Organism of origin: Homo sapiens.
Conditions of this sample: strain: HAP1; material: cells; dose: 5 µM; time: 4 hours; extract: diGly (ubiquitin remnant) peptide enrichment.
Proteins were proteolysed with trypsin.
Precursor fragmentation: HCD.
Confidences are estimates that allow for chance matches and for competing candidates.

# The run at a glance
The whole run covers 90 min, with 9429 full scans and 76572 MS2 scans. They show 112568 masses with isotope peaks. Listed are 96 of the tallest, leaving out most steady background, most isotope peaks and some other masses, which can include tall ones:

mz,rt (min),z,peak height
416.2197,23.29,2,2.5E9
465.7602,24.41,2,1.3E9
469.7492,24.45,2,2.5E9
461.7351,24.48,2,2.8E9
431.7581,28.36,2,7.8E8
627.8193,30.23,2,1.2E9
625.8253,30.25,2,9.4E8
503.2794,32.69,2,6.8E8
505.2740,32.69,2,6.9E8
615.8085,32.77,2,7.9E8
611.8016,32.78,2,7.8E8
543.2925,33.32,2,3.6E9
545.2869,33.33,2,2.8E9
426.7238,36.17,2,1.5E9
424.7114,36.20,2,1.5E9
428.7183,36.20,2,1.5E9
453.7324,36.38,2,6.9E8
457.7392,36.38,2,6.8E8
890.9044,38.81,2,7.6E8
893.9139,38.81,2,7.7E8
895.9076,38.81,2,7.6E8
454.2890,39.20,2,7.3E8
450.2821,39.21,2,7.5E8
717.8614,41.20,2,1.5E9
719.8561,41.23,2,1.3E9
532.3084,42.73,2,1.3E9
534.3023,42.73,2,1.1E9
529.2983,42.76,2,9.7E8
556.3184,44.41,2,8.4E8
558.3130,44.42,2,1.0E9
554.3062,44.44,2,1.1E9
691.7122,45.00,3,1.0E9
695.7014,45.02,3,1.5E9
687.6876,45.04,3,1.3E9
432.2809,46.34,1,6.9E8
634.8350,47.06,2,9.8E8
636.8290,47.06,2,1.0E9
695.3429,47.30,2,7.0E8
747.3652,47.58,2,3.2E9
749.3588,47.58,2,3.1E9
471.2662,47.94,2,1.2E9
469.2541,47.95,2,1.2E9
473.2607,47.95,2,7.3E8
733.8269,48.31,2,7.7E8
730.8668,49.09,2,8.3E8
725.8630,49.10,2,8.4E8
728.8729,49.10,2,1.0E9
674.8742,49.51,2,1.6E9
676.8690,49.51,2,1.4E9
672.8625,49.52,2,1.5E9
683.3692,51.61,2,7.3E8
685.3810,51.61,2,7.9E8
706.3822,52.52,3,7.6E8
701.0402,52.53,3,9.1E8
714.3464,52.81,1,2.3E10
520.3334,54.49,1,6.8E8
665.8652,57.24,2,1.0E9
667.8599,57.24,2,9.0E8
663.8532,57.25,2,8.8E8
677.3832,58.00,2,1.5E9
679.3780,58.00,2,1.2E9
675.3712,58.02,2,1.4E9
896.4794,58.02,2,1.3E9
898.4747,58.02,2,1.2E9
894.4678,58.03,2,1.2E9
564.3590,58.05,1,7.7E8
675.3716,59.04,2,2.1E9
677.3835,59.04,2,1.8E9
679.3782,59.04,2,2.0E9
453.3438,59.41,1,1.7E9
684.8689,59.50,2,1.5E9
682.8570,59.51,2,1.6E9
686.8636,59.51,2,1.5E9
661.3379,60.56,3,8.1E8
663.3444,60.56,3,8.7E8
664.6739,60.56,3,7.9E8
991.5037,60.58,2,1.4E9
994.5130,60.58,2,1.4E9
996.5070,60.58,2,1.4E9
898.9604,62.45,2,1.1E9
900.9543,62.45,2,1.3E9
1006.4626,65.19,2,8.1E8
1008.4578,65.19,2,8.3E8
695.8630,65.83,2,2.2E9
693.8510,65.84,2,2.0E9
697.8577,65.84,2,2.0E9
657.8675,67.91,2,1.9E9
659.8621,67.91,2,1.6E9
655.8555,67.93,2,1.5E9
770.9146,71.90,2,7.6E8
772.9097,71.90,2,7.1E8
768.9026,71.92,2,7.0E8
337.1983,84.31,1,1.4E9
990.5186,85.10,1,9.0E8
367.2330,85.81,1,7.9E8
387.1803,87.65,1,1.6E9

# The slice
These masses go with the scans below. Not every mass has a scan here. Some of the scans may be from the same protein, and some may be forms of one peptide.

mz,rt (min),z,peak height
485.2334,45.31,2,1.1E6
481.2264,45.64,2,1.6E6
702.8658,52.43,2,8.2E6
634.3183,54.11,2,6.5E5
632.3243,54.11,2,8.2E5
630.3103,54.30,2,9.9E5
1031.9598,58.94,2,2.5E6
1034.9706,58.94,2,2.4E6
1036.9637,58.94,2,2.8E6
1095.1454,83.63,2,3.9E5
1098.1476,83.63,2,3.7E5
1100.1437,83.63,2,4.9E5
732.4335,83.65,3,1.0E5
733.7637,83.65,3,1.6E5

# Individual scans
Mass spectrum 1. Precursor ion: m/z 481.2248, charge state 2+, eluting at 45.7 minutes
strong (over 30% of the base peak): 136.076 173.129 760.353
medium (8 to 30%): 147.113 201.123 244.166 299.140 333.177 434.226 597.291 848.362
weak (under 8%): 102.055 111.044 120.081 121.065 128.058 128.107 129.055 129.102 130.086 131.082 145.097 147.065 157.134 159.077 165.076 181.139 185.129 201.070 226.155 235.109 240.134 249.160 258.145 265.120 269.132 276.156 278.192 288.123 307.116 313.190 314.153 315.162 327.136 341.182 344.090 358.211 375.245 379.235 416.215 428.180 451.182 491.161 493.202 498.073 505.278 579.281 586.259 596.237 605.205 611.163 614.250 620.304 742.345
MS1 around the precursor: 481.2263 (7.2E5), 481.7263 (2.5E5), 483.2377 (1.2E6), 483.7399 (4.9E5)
Fragment matches:
mz,ion
120.08,imm F
129.10,y(1)-H2O
130.09,y(1)-NH3
147.11,y(1)
226.16,y(2)-H2O
244.17,y(2)
314.15,a(2)
341.18,y(3)-NH3
358.21,y(3)
505.28,y(4)
620.30,y(5)
848.36,y(6)
Top hit: LC[+125.0477]DFNPK (high)
From: Clathrin light chain B (CLTB, P09497) (or a close relative)

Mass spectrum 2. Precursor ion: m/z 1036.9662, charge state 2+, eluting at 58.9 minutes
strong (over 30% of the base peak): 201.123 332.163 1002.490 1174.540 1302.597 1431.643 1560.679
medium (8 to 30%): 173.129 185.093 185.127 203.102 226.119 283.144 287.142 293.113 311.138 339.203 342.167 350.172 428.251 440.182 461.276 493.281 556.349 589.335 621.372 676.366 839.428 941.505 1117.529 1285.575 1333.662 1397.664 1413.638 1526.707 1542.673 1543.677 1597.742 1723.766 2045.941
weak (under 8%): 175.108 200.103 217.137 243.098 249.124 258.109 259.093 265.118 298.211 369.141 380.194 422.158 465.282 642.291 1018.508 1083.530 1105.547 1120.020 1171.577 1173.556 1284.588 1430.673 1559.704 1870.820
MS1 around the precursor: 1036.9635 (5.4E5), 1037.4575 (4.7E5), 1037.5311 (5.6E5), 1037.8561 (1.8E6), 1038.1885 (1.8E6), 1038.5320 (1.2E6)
Fragment matches:
mz,ion
175.11,a(2)
185.09,b(2)-H2O
185.13,y(1)
203.10,b(2)
249.12,internal-TF
258.11,internal-EQ
259.09,internal-EE
265.12,internal-YE-CO
283.14,internal-FY-CO
293.11,internal-YE
298.21,y(2)
311.14,internal-FY
332.16,b(3)-H2O
350.17,b(3)
422.16,internal-YEE
440.18,internal-FYE
461.28,y(3)
589.34,y(4)
676.37,y(5)
839.43,y(6)
1002.49,y(7)
1117.53,y(8)
1174.54,y(9)
1284.59,y(10)-H2O
1285.58,y(10)-NH3
1302.60,y(10)
1413.64,y(11)-H2O
1431.64,y(11)
1542.67,y(12)-H2O
1543.68,y(12)-NH3
1560.68,y(12)
1723.77,y(13)
1870.82,y(14)
Top hit: TTFYEEQGDYYSQYIR[+10.0083] (very high)
From: Ras GTPase-activating-like protein IQGAP3 (IQGAP3, Q86VI3)

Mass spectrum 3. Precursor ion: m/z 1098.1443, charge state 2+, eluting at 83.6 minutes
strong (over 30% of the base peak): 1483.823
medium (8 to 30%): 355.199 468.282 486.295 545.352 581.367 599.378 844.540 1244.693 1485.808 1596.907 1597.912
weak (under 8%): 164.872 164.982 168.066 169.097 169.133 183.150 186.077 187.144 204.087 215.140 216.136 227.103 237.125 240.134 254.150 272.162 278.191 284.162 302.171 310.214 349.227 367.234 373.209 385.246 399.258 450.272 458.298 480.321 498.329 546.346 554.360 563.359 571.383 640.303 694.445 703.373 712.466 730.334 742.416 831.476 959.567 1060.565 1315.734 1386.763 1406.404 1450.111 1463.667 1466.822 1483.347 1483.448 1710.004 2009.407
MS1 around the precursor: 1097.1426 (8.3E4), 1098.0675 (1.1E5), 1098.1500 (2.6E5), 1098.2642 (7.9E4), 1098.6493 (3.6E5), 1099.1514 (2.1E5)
Fragment matches:
mz,ion
169.10,internal-PA
187.14,a(2)
215.14,b(2)
240.13,internal-PAA
254.15,internal-LSA-H2O
272.16,internal-LSA
278.19,y(2)
284.16,b(3)-H2O
302.17,b(3)
310.21,internal-LPV
349.23,y(3)
355.20,b(4)-H2O
373.21,b(4)
385.25,internal-LSAL
458.30,a(5)
468.28,b(5)-H2O
486.30,b(5)
545.35,y(5)
571.38,a(6)
581.37,b(6)-H2O
599.38,b(6)
694.45,b(7)-H2O
712.47,b(7)
742.42,y(15)(2+)
844.54,y(8)
959.57,y(9)
1244.69,y(12)
1315.73,y(13)
1386.76,y(14)
1483.82,y(15)
1596.91,y(16)
1597.91,y(16) iso1
1710.00,y(17)
Top hit: TLSALLLPAAGLDDVSLPVAPR[+6.0201] (very high)
From: Ras GTPase-activating-like protein IQGAP3 (IQGAP3, Q86VI3)

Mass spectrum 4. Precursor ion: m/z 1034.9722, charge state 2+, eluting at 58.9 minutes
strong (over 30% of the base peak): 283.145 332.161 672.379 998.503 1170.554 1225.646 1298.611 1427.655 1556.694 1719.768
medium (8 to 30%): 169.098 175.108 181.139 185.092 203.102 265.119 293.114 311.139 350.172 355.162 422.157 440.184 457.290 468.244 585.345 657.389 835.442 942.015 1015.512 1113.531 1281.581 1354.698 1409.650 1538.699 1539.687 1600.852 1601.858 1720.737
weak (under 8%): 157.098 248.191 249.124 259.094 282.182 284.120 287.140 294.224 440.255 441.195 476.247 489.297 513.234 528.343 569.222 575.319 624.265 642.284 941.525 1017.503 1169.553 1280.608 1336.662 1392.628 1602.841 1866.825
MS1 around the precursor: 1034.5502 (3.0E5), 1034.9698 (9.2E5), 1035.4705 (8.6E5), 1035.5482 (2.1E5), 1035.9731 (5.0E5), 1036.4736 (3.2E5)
Against scan 2, the neutral mass is about 3.99 Da lighter. Shared peaks include that scan's b(2) and b(3). Moved by the same mass: scan 2's y(1) to 181.14, y(2) to 294.22, y(3) to 457.29, y(4) to 585.35, y(5) to 672.38.
Fragment matches:
mz,ion
175.11,a(2)
181.14,y(1)
185.09,b(2)-H2O
203.10,b(2)
249.12,internal-TF
259.09,internal-EE
265.12,internal-YE-CO
283.15,internal-FY-CO
293.11,internal-YE
294.22,y(2)
311.14,internal-FY
332.16,b(3)-H2O
350.17,b(3)
422.16,internal-YEE
440.18,internal-FYE
440.26,y(3)-NH3
457.29,y(3)
513.23,b(4)
569.22,internal-FYEE
585.35,y(4)
624.27,b(5)-H2O
642.28,b(5)
672.38,y(5)
835.44,y(6)
998.50,y(7)
1113.53,y(8)
1170.55,y(9)
1280.61,y(10)-H2O
1281.58,y(10)-NH3
1298.61,y(10)
1409.65,y(11)-H2O
1427.66,y(11)
1538.70,y(12)-H2O
1556.69,y(12)
1719.77,y(13)
1866.83,y(14)
Top hit: TTFYEEQGDYYSQYIR[+6.0201] (very high)
From: Ras GTPase-activating-like protein IQGAP3 (IQGAP3, Q86VI3)

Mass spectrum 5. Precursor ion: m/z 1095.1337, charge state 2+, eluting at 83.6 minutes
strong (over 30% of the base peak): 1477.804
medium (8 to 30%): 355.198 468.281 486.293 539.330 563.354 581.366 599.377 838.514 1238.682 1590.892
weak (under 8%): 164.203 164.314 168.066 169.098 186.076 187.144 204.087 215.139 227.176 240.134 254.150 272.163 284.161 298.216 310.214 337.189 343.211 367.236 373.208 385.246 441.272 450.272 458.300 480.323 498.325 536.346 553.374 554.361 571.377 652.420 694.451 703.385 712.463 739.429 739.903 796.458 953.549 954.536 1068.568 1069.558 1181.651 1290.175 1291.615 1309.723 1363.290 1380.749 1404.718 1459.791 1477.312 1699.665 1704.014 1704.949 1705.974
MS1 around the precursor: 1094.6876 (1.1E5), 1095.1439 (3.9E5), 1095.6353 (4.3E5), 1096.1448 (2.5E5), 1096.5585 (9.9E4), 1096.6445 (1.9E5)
Compared with scan 3, the neutral mass is about 6.02 Da lighter. The peaks in common include that scan's b(2), b(4), b(5), b(6) and b(7). Shifted by that mass: that scan's y(3) to 343.21, y(5) to 539.33, y(8) to 838.51, y(9) to 953.55, y(12) to 1238.68.
Fragment matches:
mz,ion
169.10,internal-PA
187.14,a(2)
215.14,b(2)
227.18,internal-LL
240.13,internal-PAA
254.15,internal-LSA-H2O
272.16,internal-LSA
284.16,b(3)-H2O
298.22,internal-ALL
310.21,internal-LPV
343.21,y(3)
355.20,b(4)-H2O
373.21,b(4)
385.25,internal-LSAL
458.30,a(5)
468.28,b(5)-H2O
486.29,b(5)
539.33,y(5)
581.37,b(6)-H2O
599.38,b(6)
652.42,y(6)
694.45,b(7)-H2O
712.46,b(7)
838.51,y(8)
953.55,y(9)
1068.57,y(10)
1181.65,y(11)
1238.68,y(12)
1309.72,y(13)
1380.75,y(14)
1459.79,y(15)-H2O
1477.80,y(15)
1590.89,y(16)
Top hit: TLSALLLPAAGLDDVSLPVAPR (very high)
From: Ras GTPase-activating-like protein IQGAP3 (IQGAP3, Q86VI3)

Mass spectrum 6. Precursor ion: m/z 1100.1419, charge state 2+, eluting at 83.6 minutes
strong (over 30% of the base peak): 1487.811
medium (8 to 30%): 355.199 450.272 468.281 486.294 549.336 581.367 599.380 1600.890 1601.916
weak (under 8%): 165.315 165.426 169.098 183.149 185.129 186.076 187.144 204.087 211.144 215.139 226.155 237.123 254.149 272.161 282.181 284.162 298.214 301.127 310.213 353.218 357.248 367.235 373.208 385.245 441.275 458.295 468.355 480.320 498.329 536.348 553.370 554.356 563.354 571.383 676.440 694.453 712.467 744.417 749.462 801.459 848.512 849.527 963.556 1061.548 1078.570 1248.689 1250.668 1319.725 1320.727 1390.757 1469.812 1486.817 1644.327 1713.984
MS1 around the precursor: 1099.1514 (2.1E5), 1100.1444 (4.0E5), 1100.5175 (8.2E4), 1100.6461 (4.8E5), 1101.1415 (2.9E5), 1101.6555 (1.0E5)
Relative to scan 5, this peptide measures about 10.02 Da heavier. Recurring here: scan 5's b(2), b(4), b(5), b(6) and b(7). Shifted by that mass: scan 5's y(3) to 353.22, y(5) to 549.34, y(8) to 848.51, y(9) to 963.56, y(10) to 1078.57.
Fragment matches:
mz,ion
169.10,internal-PA
183.15,internal-LP-CO
185.13,y(1)
187.14,a(2)
211.14,internal-LP
215.14,b(2)
254.15,internal-LSA-H2O
272.16,internal-LSA
282.18,y(2)
284.16,b(3)-H2O
298.21,internal-ALL
310.21,internal-LPV
353.22,y(3)
355.20,b(4)-H2O
373.21,b(4)
385.25,internal-LSAL
458.30,a(5)
468.28,b(5)-H2O
486.29,b(5)
549.34,y(5)
571.38,a(6)
581.37,b(6)-H2O
599.38,b(6)
694.45,b(7)-H2O
712.47,b(7)
744.42,y(15)(2+)
749.46,y(7)
848.51,y(8)
963.56,y(9)
1061.55,y(10)-NH3
1078.57,y(10)
1248.69,y(12)
1319.73,y(13)
1320.73,y(13) iso1
1390.76,y(14)
1469.81,y(15)-H2O
1487.81,y(15)
1600.89,y(16)
1713.98,y(17)
Top hit: TLSALLLPAAGLDDVSLPVAPR[+10.0083] (very high)
From: Ras GTPase-activating-like protein IQGAP3 (IQGAP3, Q86VI3)

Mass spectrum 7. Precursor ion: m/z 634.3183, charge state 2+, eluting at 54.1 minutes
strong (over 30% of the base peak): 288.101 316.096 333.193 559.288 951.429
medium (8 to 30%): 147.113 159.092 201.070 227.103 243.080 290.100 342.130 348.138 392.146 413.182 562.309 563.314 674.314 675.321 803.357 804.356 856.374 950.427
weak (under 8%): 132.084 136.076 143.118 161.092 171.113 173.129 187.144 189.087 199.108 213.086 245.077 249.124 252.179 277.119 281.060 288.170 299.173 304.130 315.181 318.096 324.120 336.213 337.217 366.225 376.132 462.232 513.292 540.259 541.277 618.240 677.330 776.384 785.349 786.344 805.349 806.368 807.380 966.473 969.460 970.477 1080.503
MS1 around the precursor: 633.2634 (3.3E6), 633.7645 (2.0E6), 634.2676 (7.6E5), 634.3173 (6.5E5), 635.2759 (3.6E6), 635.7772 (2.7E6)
Fragment matches:
mz,ion
143.12,a(2)
171.11,b(2)
252.18,y(2)
299.17,b(3)
366.23,y(3)
513.29,y(4)
540.26,y(8)-H2O(2+)
856.37,y(6)
969.46,y(7)
1080.50,y(8)-NH3
Top hit: VAQLC[+125.0477]DFNPK[+8.0142] (low)
From: Clathrin light chain B (CLTB, P09497), if the peptide is right

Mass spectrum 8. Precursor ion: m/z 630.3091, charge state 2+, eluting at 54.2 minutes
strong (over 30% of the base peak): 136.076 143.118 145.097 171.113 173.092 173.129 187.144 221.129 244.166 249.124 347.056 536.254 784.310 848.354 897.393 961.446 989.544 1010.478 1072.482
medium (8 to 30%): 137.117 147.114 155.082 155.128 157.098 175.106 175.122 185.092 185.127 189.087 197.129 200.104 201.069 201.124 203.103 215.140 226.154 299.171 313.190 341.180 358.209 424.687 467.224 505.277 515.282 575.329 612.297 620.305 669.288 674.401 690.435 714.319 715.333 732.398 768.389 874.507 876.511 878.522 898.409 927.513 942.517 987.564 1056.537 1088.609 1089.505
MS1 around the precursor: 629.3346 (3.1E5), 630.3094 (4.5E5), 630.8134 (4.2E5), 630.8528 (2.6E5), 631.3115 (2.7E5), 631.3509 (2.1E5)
Relative to scan 1, the neutral mass is about 298.17 Da heavier. Shared peaks include scan 1's y(1), y(2), y(3), y(4), y(5) and y(6).
Fragment matches:
mz,ion
143.12,a(2)
147.11,y(1)
171.11,b(2)
226.15,y(2)-H2O
244.17,y(2)
299.17,b(3)
313.19,internal-AQL
341.18,y(3)-NH3
358.21,y(3)
424.69,y(6)(2+)
505.28,y(4)
536.25,y(8)-H2O(2+)
620.31,y(5)
848.35,y(6)
961.45,y(7)
1072.48,y(8)-NH3
1089.51,y(8)
Top hit: VAQLC[+125.0477]DFNPK (high)
From: Clathrin light chain B (CLTB, P09497)

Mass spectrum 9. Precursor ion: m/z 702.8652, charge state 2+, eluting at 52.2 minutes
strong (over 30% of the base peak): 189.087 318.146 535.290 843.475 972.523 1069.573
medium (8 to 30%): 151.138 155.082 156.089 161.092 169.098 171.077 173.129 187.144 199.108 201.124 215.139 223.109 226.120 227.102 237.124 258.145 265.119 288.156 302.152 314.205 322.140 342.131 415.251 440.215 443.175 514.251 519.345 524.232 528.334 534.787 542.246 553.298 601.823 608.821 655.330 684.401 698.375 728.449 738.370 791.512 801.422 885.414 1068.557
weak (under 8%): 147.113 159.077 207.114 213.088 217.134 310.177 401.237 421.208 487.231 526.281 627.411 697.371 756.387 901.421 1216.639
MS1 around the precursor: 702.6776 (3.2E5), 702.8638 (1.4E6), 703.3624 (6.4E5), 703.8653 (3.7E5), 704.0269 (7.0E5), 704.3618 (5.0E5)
Fragment matches:
mz,ion
151.14,y(1)
161.09,a(2)
171.08,b(2)-H2O
173.13,internal-TV-CO
187.14,internal-IT-CO
189.09,b(2)
199.11,internal-PE-CO
201.12,internal-TV
215.14,internal-IT
227.10,internal-PE
237.12,internal-TY-CO
265.12,internal-TY
314.21,y(2)
318.15,b(3)-H2O
342.13,internal-PED
415.25,y(3)
443.18,internal-PEDT
526.28,y(9)-H2O(2+)
528.33,y(4)
535.29,y(9)(2+)
542.25,internal-PEDTV
608.82,y(10)(2+)
627.41,y(5)
655.33,internal-PEDTVI
728.45,y(6)
843.48,y(7)
972.52,y(8)
1069.57,y(9)
1216.64,y(10)
Top hit: TSFPEDTVITYK[+4.0251] (very high)
From: Complement decay-accelerating factor (CD55, P08174)

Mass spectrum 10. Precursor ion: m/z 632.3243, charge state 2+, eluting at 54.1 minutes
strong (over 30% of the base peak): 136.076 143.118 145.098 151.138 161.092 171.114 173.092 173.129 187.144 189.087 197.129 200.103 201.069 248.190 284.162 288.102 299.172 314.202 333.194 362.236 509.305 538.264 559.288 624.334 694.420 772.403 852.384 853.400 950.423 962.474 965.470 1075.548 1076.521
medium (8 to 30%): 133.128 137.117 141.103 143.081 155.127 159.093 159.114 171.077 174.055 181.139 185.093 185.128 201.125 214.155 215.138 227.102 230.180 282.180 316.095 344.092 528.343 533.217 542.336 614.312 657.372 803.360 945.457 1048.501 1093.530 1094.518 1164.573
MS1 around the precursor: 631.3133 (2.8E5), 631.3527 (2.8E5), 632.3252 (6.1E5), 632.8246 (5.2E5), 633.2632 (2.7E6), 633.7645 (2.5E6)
Relative to scan 8, this peptide measures about 4.03 Da heavier. Shared peaks include scan 8's b(2) and b(3). Shifted by that mass: scan 8's y(2) to 248.19, y(3) to 362.24, y(4) to 509.31, y(5) to 624.33, y(6) to 852.38.
Fragment matches:
mz,ion
133.13,y(1)-H2O
143.12,a(2)
151.14,y(1)
171.11,b(2)
230.18,y(2)-H2O
248.19,y(2)
299.17,b(3)
362.24,y(3)
509.31,y(4)
538.26,y(8)-H2O(2+)
624.33,y(5)
852.38,y(6)
965.47,y(7)
1076.52,y(8)-NH3
1093.53,y(8)
1164.57,y(9)
Top hit: VAQLC[+125.0477]DFNPK[+4.0251] (high)
From: Clathrin light chain B (CLTB, P09497)

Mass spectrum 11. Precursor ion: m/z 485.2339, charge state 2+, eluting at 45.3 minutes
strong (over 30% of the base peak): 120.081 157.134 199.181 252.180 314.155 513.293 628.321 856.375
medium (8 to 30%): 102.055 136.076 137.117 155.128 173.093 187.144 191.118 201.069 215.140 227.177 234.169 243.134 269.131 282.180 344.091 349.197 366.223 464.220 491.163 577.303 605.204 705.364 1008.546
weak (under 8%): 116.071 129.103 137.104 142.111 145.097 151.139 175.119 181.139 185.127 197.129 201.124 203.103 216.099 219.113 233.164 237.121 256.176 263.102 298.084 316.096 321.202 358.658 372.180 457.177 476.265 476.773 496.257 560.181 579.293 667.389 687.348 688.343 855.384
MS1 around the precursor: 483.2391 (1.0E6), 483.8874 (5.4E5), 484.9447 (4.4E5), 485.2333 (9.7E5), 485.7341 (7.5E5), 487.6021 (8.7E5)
Relative to scan 1, this peptide measures about 8.02 Da heavier. Shifted by that mass: scan 1's y(1) to 155.13, y(2) to 252.18, y(3) to 366.22, y(4) to 513.29, y(5) to 628.32.
Fragment matches:
mz,ion
120.08,imm F
137.12,y(1)-H2O
155.13,y(1)
234.17,y(2)-H2O
252.18,y(2)
263.10,internal-DF
314.16,a(2)
316.10,internal-C[+125.0477]D-CO
344.09,internal-C[+125.0477]D
349.20,y(3)-NH3
366.22,y(3)
457.18,b(3)
491.16,internal-C[+125.0477]DF
513.29,y(4)
605.20,internal-C[+125.0477]DFN
628.32,y(5)
856.38,y(6)
Top hit: LC[+125.0477]DFNPK[+8.0142] (high)
From: Clathrin light chain B (CLTB, P09497) (or a close relative)

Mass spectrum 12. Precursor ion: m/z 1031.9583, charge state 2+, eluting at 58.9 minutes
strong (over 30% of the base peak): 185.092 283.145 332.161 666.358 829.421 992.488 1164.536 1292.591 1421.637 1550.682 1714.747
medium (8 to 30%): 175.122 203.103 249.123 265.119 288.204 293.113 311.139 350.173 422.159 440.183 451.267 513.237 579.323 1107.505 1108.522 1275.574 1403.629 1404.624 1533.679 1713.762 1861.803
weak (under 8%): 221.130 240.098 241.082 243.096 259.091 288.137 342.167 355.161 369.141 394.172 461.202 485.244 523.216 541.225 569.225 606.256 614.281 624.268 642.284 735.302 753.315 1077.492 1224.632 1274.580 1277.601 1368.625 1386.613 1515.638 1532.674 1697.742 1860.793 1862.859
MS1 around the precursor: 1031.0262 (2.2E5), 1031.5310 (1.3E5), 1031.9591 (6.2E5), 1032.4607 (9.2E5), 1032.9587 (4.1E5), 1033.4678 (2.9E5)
Relative to scan 4, this peptide measures about 6.03 Da lighter. The peaks in common include scan 4's b(2), b(3), b(4) and b(5). Shifted by that mass: that scan's y(2) to 288.20, y(3) to 451.27, y(4) to 579.32, y(5) to 666.36, y(6) to 829.42.
Fragment matches:
mz,ion
175.12,y(1)
185.09,b(2)-H2O
203.10,b(2)
221.13,internal-TF-CO
241.08,internal-EE-H2O
249.12,internal-TF
259.09,internal-EE
265.12,internal-YE-CO
283.15,internal-FY-CO
288.20,y(2)
293.11,internal-YE
311.14,internal-FY
332.16,b(3)-H2O
350.17,b(3)
422.16,internal-YEE
440.18,internal-FYE
451.27,y(3)
485.24,a(4)
513.24,b(4)
569.23,internal-FYEE
579.32,y(4)
614.28,a(5)
624.27,b(5)-H2O
642.28,b(5)
666.36,y(5)
753.32,b(6)-H2O
829.42,y(6)
992.49,y(7)
1107.51,y(8)
1164.54,y(9)
1274.58,y(10)-H2O
1275.57,y(10)-NH3
1292.59,y(10)
1403.63,y(11)-H2O
1404.62,y(11)-H2O iso1
1421.64,y(11)
1532.67,y(12)-H2O
1533.68,y(12)-H2O iso1
1550.68,y(12)
Top hit: TTFYEEQGDYYSQYIR (very high)
From: Ras GTPase-activating-like protein IQGAP3 (IQGAP3, Q86VI3)

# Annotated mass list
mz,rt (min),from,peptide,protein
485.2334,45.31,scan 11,LC[+125.0477]DFNPK[+8.0142],CLTB (or a close relative)
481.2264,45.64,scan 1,LC[+125.0477]DFNPK,CLTB (or a close relative)
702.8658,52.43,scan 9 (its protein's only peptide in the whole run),TSFPEDTVITYK[+4.0251],CD55 (rests on one peptide)
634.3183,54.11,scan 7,VAQLC[+125.0477]DFNPK[+8.0142] (uncertain),"CLTB, if the peptide is right"
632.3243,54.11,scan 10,VAQLC[+125.0477]DFNPK[+4.0251],CLTB
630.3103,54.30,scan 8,VAQLC[+125.0477]DFNPK,CLTB
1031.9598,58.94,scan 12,TTFYEEQGDYYSQYIR,IQGAP3
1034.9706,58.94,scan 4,TTFYEEQGDYYSQYIR[+6.0201],IQGAP3
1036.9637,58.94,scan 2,TTFYEEQGDYYSQYIR[+10.0083],IQGAP3
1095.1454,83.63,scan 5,TLSALLLPAAGLDDVSLPVAPR,IQGAP3
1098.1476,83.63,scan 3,TLSALLLPAAGLDDVSLPVAPR[+6.0201],IQGAP3
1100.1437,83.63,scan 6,TLSALLLPAAGLDDVSLPVAPR[+10.0083],IQGAP3
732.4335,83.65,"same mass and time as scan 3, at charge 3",TLSALLLPAAGLDDVSLPVAPR[+6.0201],IQGAP3
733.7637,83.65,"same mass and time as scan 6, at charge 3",TLSALLLPAAGLDDVSLPVAPR[+10.0083],IQGAP3

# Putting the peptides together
- Scans 1, 8, 10 and 11: 2 peptides of Clathrin light chain B (CLTB, P09497). These scans cover residues 195-204 of its 229 residues. 1 of the peptides could also come from a close relative. Scan 7 may belong here too.
- Scans 2, 3, 4, 5, 6 and 12: 2 peptides of Ras GTPase-activating-like protein IQGAP3 (IQGAP3, Q86VI3). These scans cover residues 543-564 and 1498-1513 of its 1631 residues.